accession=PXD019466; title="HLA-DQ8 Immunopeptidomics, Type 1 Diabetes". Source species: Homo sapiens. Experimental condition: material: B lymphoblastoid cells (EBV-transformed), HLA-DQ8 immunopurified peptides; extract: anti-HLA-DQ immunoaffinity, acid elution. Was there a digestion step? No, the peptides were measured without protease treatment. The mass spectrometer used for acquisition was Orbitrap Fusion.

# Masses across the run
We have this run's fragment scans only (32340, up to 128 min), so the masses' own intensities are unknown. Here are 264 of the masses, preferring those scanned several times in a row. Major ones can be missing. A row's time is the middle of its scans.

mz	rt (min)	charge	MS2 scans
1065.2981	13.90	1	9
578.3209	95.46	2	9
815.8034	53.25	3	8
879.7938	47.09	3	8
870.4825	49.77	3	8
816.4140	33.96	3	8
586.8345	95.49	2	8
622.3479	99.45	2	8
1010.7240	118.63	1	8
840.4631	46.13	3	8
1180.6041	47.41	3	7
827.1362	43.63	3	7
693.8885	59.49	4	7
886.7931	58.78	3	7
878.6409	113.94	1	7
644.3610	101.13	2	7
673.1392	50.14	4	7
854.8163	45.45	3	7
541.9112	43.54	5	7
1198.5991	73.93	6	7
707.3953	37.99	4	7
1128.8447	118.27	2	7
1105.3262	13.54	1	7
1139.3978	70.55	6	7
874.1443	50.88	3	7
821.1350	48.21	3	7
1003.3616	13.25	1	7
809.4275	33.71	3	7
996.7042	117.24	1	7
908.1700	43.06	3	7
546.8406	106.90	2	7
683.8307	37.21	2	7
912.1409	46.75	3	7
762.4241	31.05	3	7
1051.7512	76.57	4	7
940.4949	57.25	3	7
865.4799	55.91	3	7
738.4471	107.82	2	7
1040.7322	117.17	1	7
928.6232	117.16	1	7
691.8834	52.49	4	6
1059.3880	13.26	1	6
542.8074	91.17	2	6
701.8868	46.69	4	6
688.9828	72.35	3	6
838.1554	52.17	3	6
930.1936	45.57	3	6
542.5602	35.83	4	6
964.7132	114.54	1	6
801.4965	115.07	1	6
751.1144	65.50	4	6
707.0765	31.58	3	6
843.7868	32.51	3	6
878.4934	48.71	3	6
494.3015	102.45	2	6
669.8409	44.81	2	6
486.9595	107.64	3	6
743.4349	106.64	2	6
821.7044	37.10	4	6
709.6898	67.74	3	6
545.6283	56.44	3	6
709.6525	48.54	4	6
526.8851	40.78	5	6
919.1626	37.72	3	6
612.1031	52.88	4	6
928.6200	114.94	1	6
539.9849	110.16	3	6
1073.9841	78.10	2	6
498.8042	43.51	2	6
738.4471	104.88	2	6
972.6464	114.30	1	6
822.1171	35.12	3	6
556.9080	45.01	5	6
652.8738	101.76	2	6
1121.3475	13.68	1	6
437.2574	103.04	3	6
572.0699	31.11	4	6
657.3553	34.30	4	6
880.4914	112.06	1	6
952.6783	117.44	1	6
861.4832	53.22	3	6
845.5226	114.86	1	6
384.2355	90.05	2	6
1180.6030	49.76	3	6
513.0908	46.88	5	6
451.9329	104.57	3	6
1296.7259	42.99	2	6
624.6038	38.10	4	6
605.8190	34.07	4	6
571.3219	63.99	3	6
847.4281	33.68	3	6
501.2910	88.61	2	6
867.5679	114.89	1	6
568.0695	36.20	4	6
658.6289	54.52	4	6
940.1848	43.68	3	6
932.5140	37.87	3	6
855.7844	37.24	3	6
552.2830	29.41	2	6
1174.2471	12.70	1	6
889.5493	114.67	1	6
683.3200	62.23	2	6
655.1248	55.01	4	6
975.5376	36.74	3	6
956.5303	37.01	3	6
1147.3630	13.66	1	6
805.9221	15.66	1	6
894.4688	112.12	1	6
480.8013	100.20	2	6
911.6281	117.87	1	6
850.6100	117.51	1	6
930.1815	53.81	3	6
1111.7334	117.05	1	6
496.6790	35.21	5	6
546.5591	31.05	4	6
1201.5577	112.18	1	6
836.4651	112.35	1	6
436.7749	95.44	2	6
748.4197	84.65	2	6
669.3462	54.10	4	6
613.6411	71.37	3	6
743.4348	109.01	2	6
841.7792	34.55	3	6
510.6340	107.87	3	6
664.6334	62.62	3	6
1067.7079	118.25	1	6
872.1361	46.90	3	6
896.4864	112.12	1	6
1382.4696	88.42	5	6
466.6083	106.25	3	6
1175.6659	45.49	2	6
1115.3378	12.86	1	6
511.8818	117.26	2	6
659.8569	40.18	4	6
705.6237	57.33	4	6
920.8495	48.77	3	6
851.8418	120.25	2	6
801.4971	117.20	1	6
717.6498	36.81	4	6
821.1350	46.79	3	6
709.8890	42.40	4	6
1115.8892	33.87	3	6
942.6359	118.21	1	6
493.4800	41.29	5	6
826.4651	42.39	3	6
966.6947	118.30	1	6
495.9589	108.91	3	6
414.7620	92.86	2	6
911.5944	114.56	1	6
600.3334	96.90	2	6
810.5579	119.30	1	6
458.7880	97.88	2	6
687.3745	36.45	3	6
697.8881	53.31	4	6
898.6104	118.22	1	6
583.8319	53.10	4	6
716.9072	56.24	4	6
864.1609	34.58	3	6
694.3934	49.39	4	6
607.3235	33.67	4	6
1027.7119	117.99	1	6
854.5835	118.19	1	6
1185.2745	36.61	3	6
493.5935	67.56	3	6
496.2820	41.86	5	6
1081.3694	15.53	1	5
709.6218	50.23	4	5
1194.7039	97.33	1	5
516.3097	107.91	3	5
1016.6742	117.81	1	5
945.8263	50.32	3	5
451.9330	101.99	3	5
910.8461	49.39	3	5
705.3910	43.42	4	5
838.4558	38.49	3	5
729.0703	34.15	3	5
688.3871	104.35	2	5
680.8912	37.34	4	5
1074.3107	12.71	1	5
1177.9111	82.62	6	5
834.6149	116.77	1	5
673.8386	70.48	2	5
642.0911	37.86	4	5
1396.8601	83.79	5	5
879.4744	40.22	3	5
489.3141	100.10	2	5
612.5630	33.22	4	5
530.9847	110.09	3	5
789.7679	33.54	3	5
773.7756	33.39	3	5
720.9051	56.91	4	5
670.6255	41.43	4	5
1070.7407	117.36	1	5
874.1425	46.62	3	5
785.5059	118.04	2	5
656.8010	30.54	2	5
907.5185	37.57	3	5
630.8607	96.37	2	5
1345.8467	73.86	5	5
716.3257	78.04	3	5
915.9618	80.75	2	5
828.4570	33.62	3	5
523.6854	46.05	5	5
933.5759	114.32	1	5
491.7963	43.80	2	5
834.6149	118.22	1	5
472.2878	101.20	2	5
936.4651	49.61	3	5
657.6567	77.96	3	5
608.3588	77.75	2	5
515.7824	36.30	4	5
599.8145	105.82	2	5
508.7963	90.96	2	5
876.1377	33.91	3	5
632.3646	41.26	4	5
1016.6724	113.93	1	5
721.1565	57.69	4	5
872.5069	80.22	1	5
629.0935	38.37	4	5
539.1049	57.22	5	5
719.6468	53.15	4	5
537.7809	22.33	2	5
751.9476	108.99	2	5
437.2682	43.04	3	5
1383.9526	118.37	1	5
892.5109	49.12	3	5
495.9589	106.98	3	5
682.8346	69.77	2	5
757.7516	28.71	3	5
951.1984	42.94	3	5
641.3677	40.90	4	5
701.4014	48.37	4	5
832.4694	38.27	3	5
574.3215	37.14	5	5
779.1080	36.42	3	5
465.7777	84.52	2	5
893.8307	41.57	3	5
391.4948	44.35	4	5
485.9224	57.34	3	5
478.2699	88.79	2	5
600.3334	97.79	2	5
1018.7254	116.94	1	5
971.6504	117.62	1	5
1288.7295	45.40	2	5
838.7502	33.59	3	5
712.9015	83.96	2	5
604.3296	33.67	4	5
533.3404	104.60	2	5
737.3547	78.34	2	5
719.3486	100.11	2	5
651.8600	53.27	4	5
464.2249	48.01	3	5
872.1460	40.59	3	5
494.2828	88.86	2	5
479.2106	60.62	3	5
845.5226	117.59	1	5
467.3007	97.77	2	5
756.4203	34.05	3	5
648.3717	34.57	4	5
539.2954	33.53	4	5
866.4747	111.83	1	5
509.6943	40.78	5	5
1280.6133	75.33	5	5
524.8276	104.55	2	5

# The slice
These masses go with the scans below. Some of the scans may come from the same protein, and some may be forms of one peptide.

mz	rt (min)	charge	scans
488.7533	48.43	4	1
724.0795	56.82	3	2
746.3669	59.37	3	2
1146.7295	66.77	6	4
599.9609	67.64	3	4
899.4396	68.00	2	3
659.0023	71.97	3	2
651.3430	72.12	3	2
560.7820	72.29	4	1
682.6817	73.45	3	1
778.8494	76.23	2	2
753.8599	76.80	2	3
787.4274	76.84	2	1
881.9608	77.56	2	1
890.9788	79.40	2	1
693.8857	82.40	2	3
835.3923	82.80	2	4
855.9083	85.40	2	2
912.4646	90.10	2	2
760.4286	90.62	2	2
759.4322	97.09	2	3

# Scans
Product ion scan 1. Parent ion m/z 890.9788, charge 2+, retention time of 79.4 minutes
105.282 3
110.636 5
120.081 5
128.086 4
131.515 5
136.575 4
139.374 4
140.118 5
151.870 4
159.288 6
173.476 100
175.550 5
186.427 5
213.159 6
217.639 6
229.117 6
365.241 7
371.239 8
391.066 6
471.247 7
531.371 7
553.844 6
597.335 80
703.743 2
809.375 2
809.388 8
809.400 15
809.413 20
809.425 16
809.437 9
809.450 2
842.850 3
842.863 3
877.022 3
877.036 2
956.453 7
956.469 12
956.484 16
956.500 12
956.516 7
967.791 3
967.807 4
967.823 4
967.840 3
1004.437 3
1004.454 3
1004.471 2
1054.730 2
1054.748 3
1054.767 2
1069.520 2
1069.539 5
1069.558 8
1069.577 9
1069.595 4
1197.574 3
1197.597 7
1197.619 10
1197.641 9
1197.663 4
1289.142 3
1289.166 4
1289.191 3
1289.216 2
Peptide call: LVEEIQLFPDPEPVR
Estimated probability: 99%
What each peak is:
105.282 3 unassigned
110.636 5 unassigned
120.081 5 imm(F)
128.086 4 unassigned
131.515 5 unassigned
136.575 4 unassigned
139.374 4 unassigned
140.118 5 unassigned
151.870 4 unassigned
159.288 6 unassigned
173.476 100 unassigned
175.550 5 unassigned
186.427 5 unassigned
213.159 6 b2
217.639 6 unassigned
229.117 6 unassigned
365.241 7 unassigned
371.239 8 y3
391.066 6 unassigned
471.247 7 b4
531.371 7 unassigned
553.844 6 unassigned
597.335 80 y5
703.743 2 unassigned
809.375 2 unassigned
809.388 8 unassigned
809.400 15 unassigned
809.413 20 y7
809.425 16 unassigned
809.437 9 unassigned
809.450 2 unassigned
842.850 3 unassigned
842.863 3 unassigned
877.022 3 unassigned
877.036 2 unassigned
956.453 7 unassigned
956.469 12 unassigned
956.484 16 y8
956.500 12 unassigned
956.516 7 unassigned
967.791 3 unassigned
967.807 4 unassigned
967.823 4 unassigned
967.840 3 unassigned
1004.437 3 unassigned
1004.454 3 unassigned
1004.471 2 unassigned
1054.730 2 unassigned
1054.748 3 unassigned
1054.767 2 unassigned
1069.520 2 unassigned
1069.539 5 unassigned
1069.558 8 unassigned
1069.577 9 y9
1069.595 4 b9
1197.574 3 unassigned
1197.597 7 unassigned
1197.619 10 y10
1197.641 9 unassigned
1197.663 4 unassigned
1289.142 3 unassigned
1289.166 4 unassigned
1289.191 3 unassigned
1289.216 2 unassigned

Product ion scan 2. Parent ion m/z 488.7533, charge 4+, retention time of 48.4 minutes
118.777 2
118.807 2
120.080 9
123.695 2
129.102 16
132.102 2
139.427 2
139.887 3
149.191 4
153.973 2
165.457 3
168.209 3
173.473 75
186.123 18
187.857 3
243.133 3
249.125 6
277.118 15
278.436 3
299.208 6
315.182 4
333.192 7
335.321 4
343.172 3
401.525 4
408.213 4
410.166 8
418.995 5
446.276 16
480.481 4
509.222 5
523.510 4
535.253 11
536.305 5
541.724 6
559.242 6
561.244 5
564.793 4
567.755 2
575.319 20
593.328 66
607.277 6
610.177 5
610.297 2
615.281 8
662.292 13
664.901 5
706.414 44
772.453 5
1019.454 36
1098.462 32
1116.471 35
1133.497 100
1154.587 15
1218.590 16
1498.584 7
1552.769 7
Peptide call: GERAM[Oxidation]TKDNNLLGKFEL
Estimated probability: 99%
What each peak is:
118.777 2 unassigned
118.807 2 unassigned
120.080 9 imm(F)
123.695 2 unassigned
129.102 16 unassigned
132.102 2 y1
139.427 2 unassigned
139.887 3 unassigned
149.191 4 unassigned
153.973 2 unassigned
165.457 3 unassigned
168.209 3 unassigned
173.473 75 unassigned
186.123 18 int(GK)
187.857 3 unassigned
243.133 3 y2-H2O
249.125 6 int(FE-CO)
277.118 15 int(FE)
278.436 3 unassigned
299.208 6 int(LGK)
315.182 4 unassigned
333.192 7 int(GKF)
335.321 4 unassigned
343.172 3 b3
401.525 4 unassigned
408.213 4 y3
410.166 8 unassigned
418.995 5 unassigned
446.276 16 int(LGKF)
480.481 4 unassigned
509.222 5 unassigned
523.510 4 unassigned
535.253 11 unassigned
536.305 5 y4
541.724 6 unassigned
559.242 6 unassigned
561.244 5 b5
564.793 4 unassigned
567.755 2 unassigned
575.319 20 y5-H2O
593.328 66 y5
607.277 6 unassigned
610.177 5 unassigned
610.297 2 unassigned
615.281 8 b11-NH3^2
662.292 13 b6
664.901 5 unassigned
706.414 44 y6
772.453 5 unassigned
1019.454 36 b9
1098.462 32 unassigned
1116.471 35 b10-NH3
1133.497 100 b10
1154.587 15 unassigned
1218.590 16 unassigned
1498.584 7 unassigned
1552.769 7 unassigned

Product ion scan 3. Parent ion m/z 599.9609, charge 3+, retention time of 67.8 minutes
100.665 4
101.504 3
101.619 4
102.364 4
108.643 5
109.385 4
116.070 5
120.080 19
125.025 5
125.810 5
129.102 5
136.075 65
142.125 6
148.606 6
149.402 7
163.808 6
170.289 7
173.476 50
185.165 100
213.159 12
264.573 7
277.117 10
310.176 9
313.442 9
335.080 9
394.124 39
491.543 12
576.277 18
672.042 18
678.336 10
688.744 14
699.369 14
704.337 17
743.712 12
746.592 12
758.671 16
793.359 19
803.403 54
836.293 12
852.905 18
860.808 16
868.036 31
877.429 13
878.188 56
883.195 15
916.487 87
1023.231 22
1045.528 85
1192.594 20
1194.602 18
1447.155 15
Peptide call: LVDDYFELVQHEYK
Estimated probability: 99%
What each peak is:
100.665 4 unassigned
101.504 3 unassigned
101.619 4 unassigned
102.364 4 unassigned
108.643 5 unassigned
109.385 4 unassigned
116.070 5 unassigned
120.080 19 imm(F)
125.025 5 unassigned
125.810 5 unassigned
129.102 5 y1-H2O
136.075 65 imm(Y)
142.125 6 unassigned
148.606 6 unassigned
149.402 7 unassigned
163.808 6 unassigned
170.289 7 unassigned
173.476 50 unassigned
185.165 100 a2
213.159 12 b2
264.573 7 unassigned
277.117 10 int(FE)
310.176 9 y2
313.442 9 unassigned
335.080 9 unassigned
394.124 39 int(DDY)
491.543 12 unassigned
576.277 18 y4
672.042 18 unassigned
678.336 10 y10^2
688.744 14 unassigned
699.369 14 unassigned
704.337 17 y5
743.712 12 unassigned
746.592 12 unassigned
758.671 16 unassigned
793.359 19 y12^2
803.403 54 y6
836.293 12 unassigned
852.905 18 unassigned
860.808 16 unassigned
868.036 31 unassigned
877.429 13 unassigned
878.188 56 unassigned
883.195 15 unassigned
916.487 87 y7
1023.231 22 unassigned
1045.528 85 y8
1192.594 20 y9
1194.602 18 unassigned
1447.155 15 unassigned

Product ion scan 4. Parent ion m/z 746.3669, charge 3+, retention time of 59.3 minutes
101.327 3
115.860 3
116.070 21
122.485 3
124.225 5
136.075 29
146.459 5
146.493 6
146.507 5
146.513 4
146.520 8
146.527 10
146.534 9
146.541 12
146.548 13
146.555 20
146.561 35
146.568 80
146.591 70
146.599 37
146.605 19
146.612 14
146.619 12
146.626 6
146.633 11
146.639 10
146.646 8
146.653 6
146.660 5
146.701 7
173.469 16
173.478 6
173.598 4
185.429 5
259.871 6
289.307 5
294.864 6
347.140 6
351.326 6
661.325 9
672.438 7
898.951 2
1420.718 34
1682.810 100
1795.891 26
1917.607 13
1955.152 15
Peptide call: GPSGQKTIHSEQAVFDIYYP
Estimated probability: 90%
What each peak is:
101.327 3 unassigned
115.860 3 unassigned
116.070 21 y1
122.485 3 unassigned
124.225 5 unassigned
136.075 29 imm(Y)
146.459 5 unassigned
146.493 6 unassigned
146.507 5 unassigned
146.513 4 unassigned
146.520 8 unassigned
146.527 10 unassigned
146.534 9 unassigned
146.541 12 unassigned
146.548 13 unassigned
146.555 20 unassigned
146.561 35 unassigned
146.568 80 unassigned
146.591 70 unassigned
146.599 37 unassigned
146.605 19 unassigned
146.612 14 unassigned
146.619 12 unassigned
146.626 6 unassigned
146.633 11 unassigned
146.639 10 unassigned
146.646 8 unassigned
146.653 6 unassigned
146.660 5 unassigned
146.701 7 unassigned
173.469 16 unassigned
173.478 6 unassigned
173.598 4 unassigned
185.429 5 unassigned
259.871 6 unassigned
289.307 5 unassigned
294.864 6 unassigned
347.140 6 unassigned
351.326 6 unassigned
661.325 9 b13^2
672.438 7 unassigned
898.951 2 unassigned
1420.718 34 b14
1682.810 100 b16
1795.891 26 b17
1917.607 13 unassigned
1955.152 15 unassigned

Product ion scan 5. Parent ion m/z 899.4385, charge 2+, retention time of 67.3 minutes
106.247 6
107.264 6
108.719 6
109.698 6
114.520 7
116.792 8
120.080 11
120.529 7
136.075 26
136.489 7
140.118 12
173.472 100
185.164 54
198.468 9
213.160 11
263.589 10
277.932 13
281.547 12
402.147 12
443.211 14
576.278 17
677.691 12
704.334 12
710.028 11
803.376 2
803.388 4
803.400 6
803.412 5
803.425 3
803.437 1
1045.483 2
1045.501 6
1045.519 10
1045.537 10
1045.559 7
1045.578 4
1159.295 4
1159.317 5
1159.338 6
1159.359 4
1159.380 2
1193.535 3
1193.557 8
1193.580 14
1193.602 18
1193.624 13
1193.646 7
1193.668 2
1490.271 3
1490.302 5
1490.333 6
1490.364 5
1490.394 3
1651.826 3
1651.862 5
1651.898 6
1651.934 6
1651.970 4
Same neutral mass as scan 3, at another charge and at about the same time. Shared peaks include scan 3's b2, y4, y5, y6 and y8.
Peptide call: LVDDYFELVQHEYK
Estimated probability: 90%
What each peak is:
106.247 6 unassigned
107.264 6 unassigned
108.719 6 unassigned
109.698 6 unassigned
114.520 7 unassigned
116.792 8 unassigned
120.080 11 imm(F)
120.529 7 unassigned
136.075 26 imm(Y)
136.489 7 unassigned
140.118 12 unassigned
173.472 100 unassigned
185.164 54 a2
198.468 9 unassigned
213.160 11 b2
263.589 10 unassigned
277.932 13 unassigned
281.547 12 unassigned
402.147 12 unassigned
443.211 14 b4
576.278 17 y4
677.691 12 unassigned
704.334 12 y5
710.028 11 unassigned
803.376 2 unassigned
803.388 4 unassigned
803.400 6 y6
803.412 5 unassigned
803.425 3 unassigned
803.437 1 unassigned
1045.483 2 unassigned
1045.501 6 unassigned
1045.519 10 unassigned
1045.537 10 y8
1045.559 7 unassigned
1045.578 4 unassigned
1159.295 4 unassigned
1159.317 5 unassigned
1159.338 6 unassigned
1159.359 4 unassigned
1159.380 2 unassigned
1193.535 3 unassigned
1193.557 8 unassigned
1193.580 14 unassigned
1193.602 18 unassigned
1193.624 13 unassigned
1193.646 7 unassigned
1193.668 2 unassigned
1490.271 3 unassigned
1490.302 5 unassigned
1490.333 6 unassigned
1490.364 5 unassigned
1490.394 3 unassigned
1651.826 3 unassigned
1651.862 5 unassigned
1651.898 6 unassigned
1651.934 6 unassigned
1651.970 4 unassigned

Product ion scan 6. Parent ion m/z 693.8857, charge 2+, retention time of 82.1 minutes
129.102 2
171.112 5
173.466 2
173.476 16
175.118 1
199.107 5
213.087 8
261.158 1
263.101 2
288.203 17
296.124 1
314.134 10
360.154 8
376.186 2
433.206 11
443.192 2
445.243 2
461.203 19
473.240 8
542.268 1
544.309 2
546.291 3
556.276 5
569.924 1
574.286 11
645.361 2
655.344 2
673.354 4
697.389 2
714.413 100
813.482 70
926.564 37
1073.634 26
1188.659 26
Peptide call: TPDFIVPLTDLR
Estimated probability: 99%
What each peak is:
129.102 2 unassigned
171.112 5 a2
173.466 2 unassigned
173.476 16 unassigned
175.118 1 y1
199.107 5 b2
213.087 8 int(PD)
261.158 1 int(FI)
263.101 2 int(DF)
288.203 17 y2
296.124 1 b3-H2O
314.134 10 b3
360.154 8 int(PDF)
376.186 2 int(DFI)
433.206 11 a4
443.192 2 b4-H2O
445.243 2 unassigned
461.203 19 b4
473.240 8 int(PDFI)
542.268 1 unassigned
544.309 2 unassigned
546.291 3 a5
556.276 5 b5-H2O
569.924 1 unassigned
574.286 11 b5
645.361 2 a6
655.344 2 b6-H2O
673.354 4 b6
697.389 2 y6-NH3
714.413 100 y6
813.482 70 y7
926.564 37 y8
1073.634 26 y9
1188.659 26 y10

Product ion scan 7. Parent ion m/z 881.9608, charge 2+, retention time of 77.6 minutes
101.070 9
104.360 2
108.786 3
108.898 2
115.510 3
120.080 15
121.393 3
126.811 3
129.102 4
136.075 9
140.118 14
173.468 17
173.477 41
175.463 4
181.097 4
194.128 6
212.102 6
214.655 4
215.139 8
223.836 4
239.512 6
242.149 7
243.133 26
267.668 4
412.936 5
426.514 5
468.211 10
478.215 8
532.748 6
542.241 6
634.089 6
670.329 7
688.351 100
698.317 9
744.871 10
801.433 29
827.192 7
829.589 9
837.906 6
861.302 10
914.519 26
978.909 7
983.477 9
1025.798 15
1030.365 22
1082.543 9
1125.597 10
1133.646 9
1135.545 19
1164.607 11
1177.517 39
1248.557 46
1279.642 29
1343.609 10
Peptide call: IELQDSYLLPISEDK
Estimated probability: 99%
What each peak is:
101.070 9 imm(Q)
104.360 2 unassigned
108.786 3 unassigned
108.898 2 unassigned
115.510 3 unassigned
120.080 15 unassigned
121.393 3 unassigned
126.811 3 unassigned
129.102 4 y1-H2O
136.075 9 imm(Y)
140.118 14 unassigned
173.468 17 unassigned
173.477 41 unassigned
175.463 4 unassigned
181.097 4 unassigned
194.128 6 unassigned
212.102 6 unassigned
214.655 4 unassigned
215.139 8 a2
223.836 4 unassigned
239.512 6 unassigned
242.149 7 unassigned
243.133 26 b2
267.668 4 unassigned
412.936 5 unassigned
426.514 5 unassigned
468.211 10 unassigned
478.215 8 y4
532.748 6 unassigned
542.241 6 unassigned
634.089 6 unassigned
670.329 7 unassigned
688.351 100 y6
698.317 9 unassigned
744.871 10 unassigned
801.433 29 y7
827.192 7 unassigned
829.589 9 unassigned
837.906 6 unassigned
861.302 10 unassigned
914.519 26 y8
978.909 7 unassigned
983.477 9 unassigned
1025.798 15 unassigned
1030.365 22 unassigned
1082.543 9 unassigned
1125.597 10 unassigned
1133.646 9 unassigned
1135.545 19 unassigned
1164.607 11 y10
1177.517 39 unassigned
1248.557 46 unassigned
1279.642 29 y11
1343.609 10 unassigned

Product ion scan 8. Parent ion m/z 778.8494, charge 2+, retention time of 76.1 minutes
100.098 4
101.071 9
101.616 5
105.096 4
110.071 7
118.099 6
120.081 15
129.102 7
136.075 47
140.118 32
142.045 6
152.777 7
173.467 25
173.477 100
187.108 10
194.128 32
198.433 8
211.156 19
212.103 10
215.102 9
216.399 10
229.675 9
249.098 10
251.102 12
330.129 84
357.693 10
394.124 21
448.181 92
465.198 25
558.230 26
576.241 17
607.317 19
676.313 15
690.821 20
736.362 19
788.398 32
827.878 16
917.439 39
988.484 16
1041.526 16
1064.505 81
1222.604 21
Peptide call: VDDYFELVQHEY
Estimated probability: 99%
What each peak is:
100.098 4 unassigned
101.071 9 imm(Q)
101.616 5 unassigned
105.096 4 unassigned
110.071 7 imm(H)
118.099 6 unassigned
120.081 15 imm(F)
129.102 7 unassigned
136.075 47 imm(Y)
140.118 32 unassigned
142.045 6 unassigned
152.777 7 unassigned
173.467 25 unassigned
173.477 100 unassigned
187.108 10 a2
194.128 32 unassigned
198.433 8 unassigned
211.156 19 unassigned
212.103 10 unassigned
215.102 9 b2
216.399 10 unassigned
229.675 9 unassigned
249.098 10 unassigned
251.102 12 unassigned
330.129 84 b3
357.693 10 unassigned
394.124 21 int(DDY)
448.181 92 y3
465.198 25 unassigned
558.230 26 y4-H2O
576.241 17 y4
607.317 19 unassigned
676.313 15 unassigned
690.821 20 unassigned
736.362 19 unassigned
788.398 32 y6
827.878 16 unassigned
917.439 39 y7
988.484 16 unassigned
1041.526 16 unassigned
1064.505 81 y8
1222.604 21 unassigned

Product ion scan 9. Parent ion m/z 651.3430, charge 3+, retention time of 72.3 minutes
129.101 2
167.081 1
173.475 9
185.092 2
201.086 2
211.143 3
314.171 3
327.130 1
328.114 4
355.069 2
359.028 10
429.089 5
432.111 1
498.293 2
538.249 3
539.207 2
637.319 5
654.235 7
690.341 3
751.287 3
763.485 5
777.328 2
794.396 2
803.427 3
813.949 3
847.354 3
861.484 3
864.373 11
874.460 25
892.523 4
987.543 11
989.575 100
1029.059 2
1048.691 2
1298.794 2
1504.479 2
Peptide call: DPNPDDPLVPEIARIYK
Estimated probability: 99%
What each peak is:
129.101 2 y1-H2O
167.081 1 unassigned
173.475 9 unassigned
185.092 2 a2
201.086 2 unassigned
211.143 3 int(PL)
314.171 3 int(EIA)
327.130 1 b3
328.114 4 int(PDD)
355.069 2 unassigned
359.028 10 unassigned
429.089 5 unassigned
432.111 1 unassigned
498.293 2 unassigned
538.249 3 int(PDDPL)
539.207 2 b5
637.319 5 int(PDDPLV)
654.235 7 b6
690.341 3 unassigned
751.287 3 b7
763.485 5 y6
777.328 2 unassigned
794.396 2 unassigned
803.427 3 unassigned
813.949 3 unassigned
847.354 3 b8-NH3
861.484 3 unassigned
864.373 11 b8
874.460 25 unassigned
892.523 4 y7
987.543 11 unassigned
989.575 100 y8
1029.059 2 unassigned
1048.691 2 unassigned
1298.794 2 y11
1504.479 2 unassigned

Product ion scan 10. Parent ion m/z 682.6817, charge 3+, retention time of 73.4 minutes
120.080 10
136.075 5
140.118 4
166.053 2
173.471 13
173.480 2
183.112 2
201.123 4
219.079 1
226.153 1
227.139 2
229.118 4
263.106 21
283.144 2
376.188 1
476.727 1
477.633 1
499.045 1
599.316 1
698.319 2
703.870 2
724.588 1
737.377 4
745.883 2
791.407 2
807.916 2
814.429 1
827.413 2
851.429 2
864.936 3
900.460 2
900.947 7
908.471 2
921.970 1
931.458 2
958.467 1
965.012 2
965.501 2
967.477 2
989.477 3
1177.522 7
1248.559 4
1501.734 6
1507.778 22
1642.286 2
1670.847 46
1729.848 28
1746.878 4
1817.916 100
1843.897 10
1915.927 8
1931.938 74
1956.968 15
Peptide call: IDFYTSITRARFEELNA
Estimated probability: 90%
What each peak is:
120.080 10 imm(F)
136.075 5 imm(Y)
140.118 4 unassigned
166.053 2 unassigned
173.471 13 unassigned
173.480 2 unassigned
183.112 2 unassigned
201.123 4 a2
219.079 1 unassigned
226.153 1 unassigned
227.139 2 unassigned
229.118 4 b2
263.106 21 unassigned
283.144 2 unassigned
376.188 1 b3
476.727 1 unassigned
477.633 1 unassigned
499.045 1 unassigned
599.316 1 unassigned
698.319 2 unassigned
703.870 2 y12^2
724.588 1 unassigned
737.377 4 unassigned
745.883 2 y13-NH3^2
791.407 2 unassigned
807.916 2 unassigned
814.429 1 unassigned
827.413 2 y14-NH3^2
851.429 2 unassigned
864.936 3 unassigned
900.460 2 y15-H2O^2
900.947 7 y15-NH3^2
908.471 2 unassigned
921.970 1 b15^2
931.458 2 y8-H2O
958.467 1 y16-NH3^2
965.012 2 unassigned
965.501 2 unassigned
967.477 2 unassigned
989.477 3 unassigned
1177.522 7 unassigned
1248.559 4 unassigned
1501.734 6 unassigned
1507.778 22 y13
1642.286 2 unassigned
1670.847 46 y14
1729.848 28 b14
1746.878 4 unassigned
1817.916 100 y15
1843.897 10 unassigned
1915.927 8 y16-NH3
1931.938 74 unassigned
1956.968 15 b16

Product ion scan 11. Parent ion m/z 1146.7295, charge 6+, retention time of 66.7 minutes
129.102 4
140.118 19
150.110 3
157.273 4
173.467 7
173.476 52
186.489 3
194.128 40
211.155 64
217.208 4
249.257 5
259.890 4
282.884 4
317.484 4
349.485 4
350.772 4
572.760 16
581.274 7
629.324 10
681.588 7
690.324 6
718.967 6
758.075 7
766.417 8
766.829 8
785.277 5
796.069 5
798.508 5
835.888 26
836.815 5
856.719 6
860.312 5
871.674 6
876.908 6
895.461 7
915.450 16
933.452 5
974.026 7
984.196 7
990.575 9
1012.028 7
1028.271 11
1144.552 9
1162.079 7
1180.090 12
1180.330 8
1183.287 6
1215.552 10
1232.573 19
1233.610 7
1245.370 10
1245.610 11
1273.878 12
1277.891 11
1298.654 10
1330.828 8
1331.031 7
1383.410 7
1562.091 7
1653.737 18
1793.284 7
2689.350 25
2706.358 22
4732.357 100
Peptide call: no confident match

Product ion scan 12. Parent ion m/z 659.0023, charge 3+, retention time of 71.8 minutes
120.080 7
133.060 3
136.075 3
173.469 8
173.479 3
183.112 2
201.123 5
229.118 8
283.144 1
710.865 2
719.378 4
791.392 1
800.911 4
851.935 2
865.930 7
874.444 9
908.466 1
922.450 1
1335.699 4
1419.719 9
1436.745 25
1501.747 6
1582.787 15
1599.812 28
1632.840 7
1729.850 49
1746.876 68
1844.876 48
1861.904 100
Against scan 10, this peptide measures about 71.04 Da lighter. The peaks in common include scan 10's b2 and b14. Moved by the same mass: scan 10's y13 to 1436.75 (y12 here), y14 to 1599.81 (y13 here), y15 to 1746.88 (y14 here).
Peptide call: IDFYTSITRARFEELN
Estimated probability: 99%
What each peak is:
120.080 7 imm(F)
133.060 3 y1
136.075 3 imm(Y)
173.469 8 unassigned
173.479 3 unassigned
183.112 2 unassigned
201.123 5 a2
229.118 8 b2
283.144 1 unassigned
710.865 2 unassigned
719.378 4 unassigned
791.392 1 unassigned
800.911 4 b13^2
851.935 2 unassigned
865.930 7 unassigned
874.444 9 unassigned
908.466 1 unassigned
922.450 1 y15-H2O^2
1335.699 4 y11
1419.719 9 y12-NH3
1436.745 25 y12
1501.747 6 unassigned
1582.787 15 b13-H2O
1599.812 28 y13
1632.840 7 unassigned
1729.850 49 b14
1746.876 68 y14
1844.876 48 y15-NH3
1861.904 100 y15

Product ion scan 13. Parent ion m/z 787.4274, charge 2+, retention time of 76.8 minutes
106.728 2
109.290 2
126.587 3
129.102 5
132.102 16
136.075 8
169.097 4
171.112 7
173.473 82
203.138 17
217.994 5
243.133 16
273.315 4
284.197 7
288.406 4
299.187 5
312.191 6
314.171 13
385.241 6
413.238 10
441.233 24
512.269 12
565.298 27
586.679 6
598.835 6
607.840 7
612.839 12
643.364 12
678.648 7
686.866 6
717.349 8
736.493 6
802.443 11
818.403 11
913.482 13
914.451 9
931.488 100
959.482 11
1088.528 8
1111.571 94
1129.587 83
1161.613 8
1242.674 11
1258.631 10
Peptide call: IGLEGKGFEPTLEAL
Estimated probability: 99%
What each peak is:
106.728 2 unassigned
109.290 2 unassigned
126.587 3 unassigned
129.102 5 unassigned
132.102 16 y1
136.075 8 unassigned
169.097 4 unassigned
171.112 7 b2
173.473 82 unassigned
203.138 17 y2
217.994 5 unassigned
243.133 16 int(LE)
273.315 4 unassigned
284.197 7 b3
288.406 4 unassigned
299.187 5 unassigned
312.191 6 int(PTL)
314.171 13 y3-H2O
385.241 6 a4
413.238 10 b4
441.233 24 int(EPTL)
512.269 12 int(PTLEA)
565.298 27 b11^2
586.679 6 unassigned
598.835 6 unassigned
607.840 7 unassigned
612.839 12 b12-H2O^2
643.364 12 y6
678.648 7 unassigned
686.866 6 unassigned
717.349 8 unassigned
736.493 6 unassigned
802.443 11 b8
818.403 11 unassigned
913.482 13 b9-H2O
914.451 9 b9-NH3
931.488 100 b9
959.482 11 unassigned
1088.528 8 unassigned
1111.571 94 b11-H2O
1129.587 83 b11
1161.613 8 y11
1242.674 11 b12
1258.631 10 unassigned

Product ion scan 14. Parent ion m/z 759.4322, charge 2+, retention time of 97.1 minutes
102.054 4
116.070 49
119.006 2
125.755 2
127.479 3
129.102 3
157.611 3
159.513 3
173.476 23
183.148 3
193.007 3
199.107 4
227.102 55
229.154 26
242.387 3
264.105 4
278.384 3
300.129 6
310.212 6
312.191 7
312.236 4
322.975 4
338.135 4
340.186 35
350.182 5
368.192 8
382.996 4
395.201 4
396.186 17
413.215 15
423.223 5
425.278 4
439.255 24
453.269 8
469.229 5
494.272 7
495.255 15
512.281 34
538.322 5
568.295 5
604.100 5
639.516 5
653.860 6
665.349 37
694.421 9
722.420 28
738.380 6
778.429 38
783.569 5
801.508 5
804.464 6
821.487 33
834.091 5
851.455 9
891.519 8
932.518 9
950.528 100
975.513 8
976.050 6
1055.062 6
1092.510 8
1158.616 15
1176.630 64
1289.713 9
Peptide call: QNGIVPIVEPEILP
Estimated probability: 99%
What each peak is:
102.054 4 imm(E)
116.070 49 y1
119.006 2 unassigned
125.755 2 unassigned
127.479 3 unassigned
129.102 3 unassigned
157.611 3 unassigned
159.513 3 unassigned
173.476 23 unassigned
183.148 3 unassigned
193.007 3 unassigned
199.107 4 int(EP-CO)
227.102 55 int(EP)
229.154 26 y2
242.387 3 unassigned
264.105 4 unassigned
278.384 3 unassigned
300.129 6 b3
310.212 6 int(IVP)
312.191 7 unassigned
312.236 4 unassigned
322.975 4 unassigned
338.135 4 unassigned
340.186 35 int(PEI)
350.182 5 unassigned
368.192 8 unassigned
382.996 4 unassigned
395.201 4 b4-H2O
396.186 17 b4-NH3
413.215 15 b4
423.223 5 unassigned
425.278 4 unassigned
439.255 24 int(PIVE)
453.269 8 y4-H2O
469.229 5 int(EPEI)
494.272 7 b5-H2O
495.255 15 b5-NH3
512.281 34 b5
538.322 5 unassigned
568.295 5 unassigned
604.100 5 unassigned
639.516 5 unassigned
653.860 6 unassigned
665.349 37 int(PIVEPE)
694.421 9 a7
722.420 28 b7
738.380 6 unassigned
778.429 38 y7-H2O
783.569 5 unassigned
801.508 5 unassigned
804.464 6 b8-NH3
821.487 33 b8
834.091 5 unassigned
851.455 9 unassigned
891.519 8 y8-H2O
932.518 9 b9-H2O
950.528 100 b9
975.513 8 unassigned
976.050 6 unassigned
1055.062 6 unassigned
1092.510 8 unassigned
1158.616 15 b11-H2O
1176.630 64 b11
1289.713 9 b12

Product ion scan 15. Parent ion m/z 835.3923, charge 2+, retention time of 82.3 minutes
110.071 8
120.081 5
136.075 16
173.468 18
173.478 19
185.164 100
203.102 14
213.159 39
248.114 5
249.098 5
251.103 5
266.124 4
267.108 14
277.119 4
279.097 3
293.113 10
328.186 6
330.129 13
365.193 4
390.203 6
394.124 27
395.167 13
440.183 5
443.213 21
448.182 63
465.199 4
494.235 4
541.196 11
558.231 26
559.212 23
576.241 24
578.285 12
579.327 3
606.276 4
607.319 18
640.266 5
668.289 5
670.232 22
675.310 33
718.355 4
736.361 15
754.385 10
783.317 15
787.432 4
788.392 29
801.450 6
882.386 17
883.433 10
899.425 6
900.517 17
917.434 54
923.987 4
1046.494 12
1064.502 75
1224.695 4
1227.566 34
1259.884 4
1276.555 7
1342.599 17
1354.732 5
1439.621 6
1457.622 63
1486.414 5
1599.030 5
Compared with scan 8, this peptide measures about 113.09 Da heavier. Recurring here: scan 8's y3, y4, y6, y7 and y8. Shifted by that mass: that scan's b2 to 328.19 (b3 here), b3 to 443.21 (b4 here).
Peptide call: LVDDYFELVQHEY
Estimated probability: 99%
What each peak is:
110.071 8 imm(H)
120.081 5 imm(F)
136.075 16 imm(Y)
173.468 18 unassigned
173.478 19 unassigned
185.164 100 a2
203.102 14 unassigned
213.159 39 b2
248.114 5 unassigned
249.098 5 int(HE-H2O)
251.103 5 int(DY-CO)
266.124 4 int(QH)
267.108 14 int(HE)
277.119 4 int(FE)
279.097 3 int(DY)
293.113 10 y2-H2O
328.186 6 b3
330.129 13 int(VDD)
365.193 4 int(VQH)
390.203 6 int(FEL)
394.124 27 int(DDY)
395.167 13 int(QHE)
440.183 5 int(YFE)
443.213 21 b4
448.182 63 y3
465.199 4 unassigned
494.235 4 int(VQHE)
541.196 11 int(DDYF)
558.231 26 y4-H2O
559.212 23 y4-NH3
576.241 24 y4
578.285 12 a5
579.327 3 unassigned
606.276 4 b5
607.319 18 unassigned
640.266 5 unassigned
668.289 5 unassigned
670.232 22 unassigned
675.310 33 y5
718.355 4 unassigned
736.361 15 unassigned
754.385 10 unassigned
783.317 15 unassigned
787.432 4 unassigned
788.392 29 y6
801.450 6 unassigned
882.386 17 b7
883.433 10 unassigned
899.425 6 y7-H2O
900.517 17 unassigned
917.434 54 y7
923.987 4 unassigned
1046.494 12 y8-H2O
1064.502 75 y8
1224.695 4 unassigned
1227.566 34 y9
1259.884 4 unassigned
1276.555 7 unassigned
1342.599 17 y10
1354.732 5 unassigned
1439.621 6 y11-H2O
1457.622 63 y11
1486.414 5 unassigned
1599.030 5 unassigned

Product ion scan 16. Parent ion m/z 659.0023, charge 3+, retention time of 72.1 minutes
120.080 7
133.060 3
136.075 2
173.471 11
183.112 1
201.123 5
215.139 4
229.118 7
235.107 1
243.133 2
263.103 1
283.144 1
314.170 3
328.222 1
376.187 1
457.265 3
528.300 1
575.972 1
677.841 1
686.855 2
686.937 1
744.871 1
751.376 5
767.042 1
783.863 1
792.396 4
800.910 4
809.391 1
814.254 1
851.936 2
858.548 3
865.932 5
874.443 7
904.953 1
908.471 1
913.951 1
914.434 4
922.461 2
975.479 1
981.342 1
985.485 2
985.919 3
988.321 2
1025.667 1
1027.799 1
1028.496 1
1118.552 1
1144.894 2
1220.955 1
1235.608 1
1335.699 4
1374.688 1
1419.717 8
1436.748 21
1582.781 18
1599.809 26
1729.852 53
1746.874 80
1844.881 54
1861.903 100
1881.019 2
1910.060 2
The same precursor as scan 12 and at about the same time. Shared peaks include scan 12's b13^2, b14, y1, y11, y12, y13, y14 and y15.
Peptide call: IDFYTSITRARFEELN
Estimated probability: 99%
What each peak is:
120.080 7 imm(F)
133.060 3 y1
136.075 2 imm(Y)
173.471 11 unassigned
183.112 1 unassigned
201.123 5 a2
215.139 4 int(IT)
229.118 7 b2
235.107 1 int(DF-CO)
243.133 2 int(EL)
263.103 1 int(DF)
283.144 1 unassigned
314.170 3 unassigned
328.222 1 unassigned
376.187 1 b3
457.265 3 unassigned
528.300 1 unassigned
575.972 1 unassigned
677.841 1 unassigned
686.855 2 unassigned
686.937 1 unassigned
744.871 1 unassigned
751.376 5 unassigned
767.042 1 unassigned
783.863 1 unassigned
792.396 4 b13-NH3^2
800.910 4 b13^2
809.391 1 unassigned
814.254 1 unassigned
851.936 2 unassigned
858.548 3 unassigned
865.932 5 unassigned
874.443 7 unassigned
904.953 1 unassigned
908.471 1 unassigned
913.951 1 unassigned
914.434 4 unassigned
922.461 2 unassigned
975.479 1 unassigned
981.342 1 unassigned
985.485 2 unassigned
985.919 3 unassigned
988.321 2 unassigned
1025.667 1 unassigned
1027.799 1 unassigned
1028.496 1 unassigned
1118.552 1 y9-NH3
1144.894 2 unassigned
1220.955 1 unassigned
1235.608 1 unassigned
1335.699 4 y11
1374.688 1 unassigned
1419.717 8 y12-NH3
1436.748 21 y12
1582.781 18 unassigned
1599.809 26 y13
1729.852 53 b14
1746.874 80 y14
1844.881 54 y15-NH3
1861.903 100 y15
1881.019 2 unassigned
1910.060 2 unassigned

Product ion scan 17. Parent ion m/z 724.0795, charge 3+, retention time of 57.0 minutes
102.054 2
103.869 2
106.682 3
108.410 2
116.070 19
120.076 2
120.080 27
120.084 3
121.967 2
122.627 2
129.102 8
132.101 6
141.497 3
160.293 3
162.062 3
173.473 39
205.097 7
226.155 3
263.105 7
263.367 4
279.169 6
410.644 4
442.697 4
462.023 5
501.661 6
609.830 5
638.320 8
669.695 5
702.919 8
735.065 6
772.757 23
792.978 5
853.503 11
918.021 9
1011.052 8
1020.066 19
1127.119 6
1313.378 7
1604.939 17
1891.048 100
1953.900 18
Peptide call: KPARPVGIEKSLQLSTEGFI
Estimated probability: 90%
What each peak is:
102.054 2 imm(E)
103.869 2 unassigned
106.682 3 unassigned
108.410 2 unassigned
116.070 19 unassigned
120.076 2 unassigned
120.080 27 imm(F)
120.084 3 unassigned
121.967 2 unassigned
122.627 2 unassigned
129.102 8 unassigned
132.101 6 y1
141.497 3 unassigned
160.293 3 unassigned
162.062 3 unassigned
173.473 39 unassigned
205.097 7 unassigned
226.155 3 b2
263.105 7 unassigned
263.367 4 unassigned
279.169 6 y2
410.644 4 unassigned
442.697 4 unassigned
462.023 5 unassigned
501.661 6 unassigned
609.830 5 unassigned
638.320 8 unassigned
669.695 5 unassigned
702.919 8 b13^2
735.065 6 unassigned
772.757 23 unassigned
792.978 5 unassigned
853.503 11 b16^2
918.021 9 b17^2
1011.052 8 b19-H2O^2
1020.066 19 b19^2
1127.119 6 unassigned
1313.378 7 unassigned
1604.939 17 b15
1891.048 100 unassigned
1953.900 18 unassigned

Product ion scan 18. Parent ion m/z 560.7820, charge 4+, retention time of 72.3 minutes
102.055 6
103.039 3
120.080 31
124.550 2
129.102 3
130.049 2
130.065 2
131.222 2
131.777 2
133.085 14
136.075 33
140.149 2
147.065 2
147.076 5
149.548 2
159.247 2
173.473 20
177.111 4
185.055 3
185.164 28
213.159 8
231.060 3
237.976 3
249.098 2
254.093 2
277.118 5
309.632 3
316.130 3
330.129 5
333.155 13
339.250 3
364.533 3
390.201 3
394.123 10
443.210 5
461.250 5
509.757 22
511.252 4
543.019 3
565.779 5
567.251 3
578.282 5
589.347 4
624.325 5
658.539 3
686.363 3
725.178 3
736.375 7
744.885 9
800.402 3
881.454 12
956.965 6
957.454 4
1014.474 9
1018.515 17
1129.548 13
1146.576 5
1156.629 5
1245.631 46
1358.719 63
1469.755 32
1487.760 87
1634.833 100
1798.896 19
Relative to scan 5, this peptide measures about 442.24 Da heavier. The peaks in common include that scan's b2 and b4. Moved by the same mass: that scan's y4 to 1018.52 (y7 here), y5 to 1146.58 (y8 here), y6 to 1245.63 (y9 here), y8 to 1487.76 (y11 here).
Peptide call: LVDDYFELVQHEYKKWQ
Estimated probability: 99%
What each peak is:
102.055 6 imm(E)
103.039 3 unassigned
120.080 31 imm(F)
124.550 2 unassigned
129.102 3 unassigned
130.049 2 y1-NH3
130.065 2 unassigned
131.222 2 unassigned
131.777 2 unassigned
133.085 14 unassigned
136.075 33 imm(Y)
140.149 2 unassigned
147.065 2 unassigned
147.076 5 y1
149.548 2 unassigned
159.247 2 unassigned
173.473 20 unassigned
177.111 4 unassigned
185.055 3 unassigned
185.164 28 a2
213.159 8 b2
231.060 3 int(DD)
237.976 3 unassigned
249.098 2 unassigned
254.093 2 unassigned
277.118 5 int(FE)
309.632 3 unassigned
316.130 3 y2-NH3
330.129 5 int(VDD)
333.155 13 y2
339.250 3 unassigned
364.533 3 unassigned
390.201 3 int(FEL)
394.123 10 int(DDY)
443.210 5 b4
461.250 5 y3
509.757 22 y7^2
511.252 4 unassigned
543.019 3 unassigned
565.779 5 unassigned
567.251 3 unassigned
578.282 5 unassigned
589.347 4 y4
624.325 5 unassigned
658.539 3 unassigned
686.363 3 unassigned
725.178 3 unassigned
736.375 7 unassigned
744.885 9 unassigned
800.402 3 unassigned
881.454 12 y6
956.965 6 y14^2
957.454 4 unassigned
1014.474 9 y15^2
1018.515 17 y7
1129.548 13 y8-NH3
1146.576 5 y8
1156.629 5 unassigned
1245.631 46 y9
1358.719 63 y10
1469.755 32 y11-H2O
1487.760 87 y11
1634.833 100 y12
1798.896 19 unassigned

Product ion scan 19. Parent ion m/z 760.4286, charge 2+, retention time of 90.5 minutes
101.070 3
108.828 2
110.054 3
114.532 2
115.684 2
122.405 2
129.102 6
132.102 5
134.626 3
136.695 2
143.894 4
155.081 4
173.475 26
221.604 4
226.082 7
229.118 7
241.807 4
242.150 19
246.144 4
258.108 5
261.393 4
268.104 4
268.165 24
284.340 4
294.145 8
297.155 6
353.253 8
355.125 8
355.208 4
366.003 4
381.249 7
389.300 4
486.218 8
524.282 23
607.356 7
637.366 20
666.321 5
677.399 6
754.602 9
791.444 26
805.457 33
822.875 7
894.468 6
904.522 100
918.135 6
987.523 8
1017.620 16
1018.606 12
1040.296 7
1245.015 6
Peptide call: IPGIPGAAAGVLQENL
Estimated probability: 99%
What each peak is:
101.070 3 imm(Q)
108.828 2 unassigned
110.054 3 unassigned
114.532 2 unassigned
115.684 2 unassigned
122.405 2 unassigned
129.102 6 unassigned
132.102 5 y1
134.626 3 unassigned
136.695 2 unassigned
143.894 4 unassigned
155.081 4 int(PG)
173.475 26 unassigned
221.604 4 unassigned
226.082 7 unassigned
229.118 7 y2-NH3
241.807 4 unassigned
242.150 19 int(LQ)
246.144 4 y2
258.108 5 int(QE)
261.393 4 unassigned
268.104 4 unassigned
268.165 24 b3
284.340 4 unassigned
294.145 8 unassigned
297.155 6 int(PGAA)
353.253 8 a4
355.125 8 unassigned
355.208 4 unassigned
366.003 4 unassigned
381.249 7 b4
389.300 4 unassigned
486.218 8 y4-NH3
524.282 23 unassigned
607.356 7 unassigned
637.366 20 unassigned
666.321 5 unassigned
677.399 6 b8
754.602 9 unassigned
791.444 26 unassigned
805.457 33 b10
822.875 7 unassigned
894.468 6 unassigned
904.522 100 b11
918.135 6 unassigned
987.523 8 unassigned
1017.620 16 unassigned
1018.606 12 unassigned
1040.296 7 unassigned
1245.015 6 unassigned

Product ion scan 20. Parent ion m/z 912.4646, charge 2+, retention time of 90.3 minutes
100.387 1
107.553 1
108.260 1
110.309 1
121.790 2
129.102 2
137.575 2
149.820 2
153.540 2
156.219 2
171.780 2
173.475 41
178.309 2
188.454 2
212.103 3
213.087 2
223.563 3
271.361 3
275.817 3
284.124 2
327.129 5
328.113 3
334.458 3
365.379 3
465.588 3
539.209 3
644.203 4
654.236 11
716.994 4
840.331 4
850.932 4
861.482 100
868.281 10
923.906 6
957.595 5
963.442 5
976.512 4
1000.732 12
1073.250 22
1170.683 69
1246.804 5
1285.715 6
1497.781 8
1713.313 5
Compared with scan 9, this peptide measures about 128.09 Da lighter. Recurring here: that scan's b3, b5 and b6. Moved by the same mass: scan 9's y8 to 861.48 (y7 here), y11 to 1170.68 (y10 here).
Peptide call: DPNPDDPLVPEIARIY
Estimated probability: 90%
What each peak is:
100.387 1 unassigned
107.553 1 unassigned
108.260 1 unassigned
110.309 1 unassigned
121.790 2 unassigned
129.102 2 unassigned
137.575 2 unassigned
149.820 2 unassigned
153.540 2 unassigned
156.219 2 unassigned
171.780 2 unassigned
173.475 41 unassigned
178.309 2 unassigned
188.454 2 unassigned
212.103 3 int(PN)
213.087 2 b2
223.563 3 unassigned
271.361 3 unassigned
275.817 3 unassigned
284.124 2 unassigned
327.129 5 b3
328.113 3 int(PDD)
334.458 3 unassigned
365.379 3 unassigned
465.588 3 unassigned
539.209 3 b5
644.203 4 unassigned
654.236 11 b6
716.994 4 unassigned
840.331 4 unassigned
850.932 4 unassigned
861.482 100 y7
868.281 10 unassigned
923.906 6 unassigned
957.595 5 unassigned
963.442 5 b9
976.512 4 unassigned
1000.732 12 unassigned
1073.250 22 unassigned
1170.683 69 y10
1246.804 5 unassigned
1285.715 6 y11
1497.781 8 y13
1713.313 5 unassigned

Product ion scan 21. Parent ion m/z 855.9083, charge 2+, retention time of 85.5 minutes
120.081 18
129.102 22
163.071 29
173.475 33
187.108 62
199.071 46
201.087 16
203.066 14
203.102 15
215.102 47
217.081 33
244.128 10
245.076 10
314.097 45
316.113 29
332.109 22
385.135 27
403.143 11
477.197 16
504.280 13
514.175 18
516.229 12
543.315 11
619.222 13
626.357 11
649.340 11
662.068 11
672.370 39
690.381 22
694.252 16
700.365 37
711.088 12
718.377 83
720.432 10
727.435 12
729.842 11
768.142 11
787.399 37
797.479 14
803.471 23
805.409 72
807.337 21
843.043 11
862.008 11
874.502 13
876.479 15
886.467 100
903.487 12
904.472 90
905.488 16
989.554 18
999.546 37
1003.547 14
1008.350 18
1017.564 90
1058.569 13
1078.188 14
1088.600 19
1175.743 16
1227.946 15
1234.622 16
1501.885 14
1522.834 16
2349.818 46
Peptide call: DVFDKLSVIAEDSESG
Estimated probability: 99%
What each peak is:
120.081 18 imm(F)
129.102 22 unassigned
163.071 29 y2
173.475 33 unassigned
187.108 62 a2
199.071 46 int(SE-H2O)
201.087 16 int(AE)
203.066 14 int(DS)
203.102 15 unassigned
215.102 47 b2
217.081 33 int(SE)
244.128 10 int(DK)
245.076 10 int(ED)
314.097 45 int(EDS-H2O)
316.113 29 int(AED)
332.109 22 int(EDS)
385.135 27 unassigned
403.143 11 int(AEDS)
477.197 16 b4
504.280 13 int(FDKL)
514.175 18 unassigned
516.229 12 unassigned
543.315 11 unassigned
619.222 13 unassigned
626.357 11 unassigned
649.340 11 unassigned
662.068 11 unassigned
672.370 39 unassigned
690.381 22 a6
694.252 16 y7
700.365 37 b6-H2O
711.088 12 unassigned
718.377 83 b6
720.432 10 unassigned
727.435 12 unassigned
729.842 11 unassigned
768.142 11 unassigned
787.399 37 b7-H2O
797.479 14 unassigned
803.471 23 unassigned
805.409 72 b7
807.337 21 y8
843.043 11 unassigned
862.008 11 unassigned
874.502 13 unassigned
876.479 15 a8
886.467 100 b8-H2O
903.487 12 unassigned
904.472 90 b8
905.488 16 unassigned
989.554 18 unassigned
999.546 37 b9-H2O
1003.547 14 unassigned
1008.350 18 unassigned
1017.564 90 b9
1058.569 13 unassigned
1078.188 14 unassigned
1088.600 19 b10
1175.743 16 unassigned
1227.946 15 unassigned
1234.622 16 y12
1501.885 14 unassigned
1522.834 16 unassigned
2349.818 46 unassigned

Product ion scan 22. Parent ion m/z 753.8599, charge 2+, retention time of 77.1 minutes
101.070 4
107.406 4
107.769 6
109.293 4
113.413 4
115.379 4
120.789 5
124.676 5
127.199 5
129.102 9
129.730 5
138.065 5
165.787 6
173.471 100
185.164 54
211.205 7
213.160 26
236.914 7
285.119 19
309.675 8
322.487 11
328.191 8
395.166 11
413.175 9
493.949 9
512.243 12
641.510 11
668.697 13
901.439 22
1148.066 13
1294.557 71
Against scan 15, the neutral mass is about 163.06 Da lighter. Recurring here: scan 15's b2 and b3. Moved by the same mass: scan 15's y3 to 285.12 (y2 here), y4 to 413.18 (y3 here), y5 to 512.24 (y4 here), y8 to 901.44 (y7 here), y11 to 1294.56 (y10 here).
Peptide call: LVDDYFELVQHE
Estimated probability: 99%
What each peak is:
101.070 4 imm(Q)
107.406 4 unassigned
107.769 6 unassigned
109.293 4 unassigned
113.413 4 unassigned
115.379 4 unassigned
120.789 5 unassigned
124.676 5 unassigned
127.199 5 unassigned
129.102 9 unassigned
129.730 5 unassigned
138.065 5 unassigned
165.787 6 unassigned
173.471 100 unassigned
185.164 54 a2
211.205 7 unassigned
213.160 26 b2
236.914 7 unassigned
285.119 19 y2
309.675 8 unassigned
322.487 11 unassigned
328.191 8 b3
395.166 11 y3-H2O
413.175 9 y3
493.949 9 unassigned
512.243 12 y4
641.510 11 unassigned
668.697 13 unassigned
901.439 22 y7
1148.066 13 unassigned
1294.557 71 y10

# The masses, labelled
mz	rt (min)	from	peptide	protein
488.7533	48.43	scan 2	GERAM[Oxidation]TKDNNLLGKFEL	HSPA8
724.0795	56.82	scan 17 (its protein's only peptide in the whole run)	KPARPVGIEKSLQLSTEGFI	IGF2R (rests on one peptide)
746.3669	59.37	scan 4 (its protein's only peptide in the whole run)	GPSGQKTIHSEQAVFDIYYP	ALCAM (rests on one peptide)
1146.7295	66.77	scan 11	no label	-
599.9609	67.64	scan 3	LVDDYFELVQHEYK	TNFAIP3
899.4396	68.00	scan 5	LVDDYFELVQHEYK	TNFAIP3
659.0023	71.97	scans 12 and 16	IDFYTSITRARFEELN	HSPA8
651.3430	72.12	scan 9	DPNPDDPLVPEIARIYK	UBE2D2 (or a close relative)
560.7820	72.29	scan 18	LVDDYFELVQHEYKKWQ	TNFAIP3
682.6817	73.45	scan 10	IDFYTSITRARFEELNA	HSPA8
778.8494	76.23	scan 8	VDDYFELVQHEY	TNFAIP3
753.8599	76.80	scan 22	LVDDYFELVQHE	TNFAIP3
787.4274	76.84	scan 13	IGLEGKGFEPTLEAL	APOB
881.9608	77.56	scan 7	IELQDSYLLPISEDK	SEMA4A
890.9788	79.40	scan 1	LVEEIQLFPDPEPVR	SEMA4A
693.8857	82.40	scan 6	TPDFIVPLTDLR	APOB
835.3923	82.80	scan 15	LVDDYFELVQHEY	TNFAIP3
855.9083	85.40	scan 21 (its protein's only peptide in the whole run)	DVFDKLSVIAEDSESG	IL10RB (rests on one peptide)
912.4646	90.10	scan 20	DPNPDDPLVPEIARIY	UBE2D2 (or a close relative)
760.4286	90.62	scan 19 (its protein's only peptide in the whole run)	IPGIPGAAAGVLQENL	SLC12A4 (rests on one peptide)
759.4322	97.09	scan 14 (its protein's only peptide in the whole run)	QNGIVPIVEPEILP	ALDOA (or a close relative) (rests on one peptide)

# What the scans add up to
- Scans 1 and 7: 2 peptides of Semaphorin-4A (SEMA4A, Q9H3S1). These scans cover residues 154-168 and 456-470 of its 761 residues.
- Scans 2, 10, 12 and 16: 3 peptides of Heat shock cognate 71 kDa protein (HSPA8, P11142). These scans cover residues 291-307 and 445-461 of its 646 residues.
- Scans 3, 5, 8, 15, 18 and 22: 5 peptides of Tumor necrosis factor alpha-induced protein 3 (TNFAIP3, P21580). These scans cover residues 341-357 of its 790 residues.
- Scans 6 and 13: 2 peptides of Apolipoprotein B-100 (APOB, P04114). These scans cover residues 690-704 and 2614-2625 of its 4563 residues.
- Scans 9 and 20: 2 peptides of Ubiquitin-conjugating enzyme E2 D2 (UBE2D2, P62837). These scans cover residues 112-128 of its 147 residues. Each could also come from a close relative.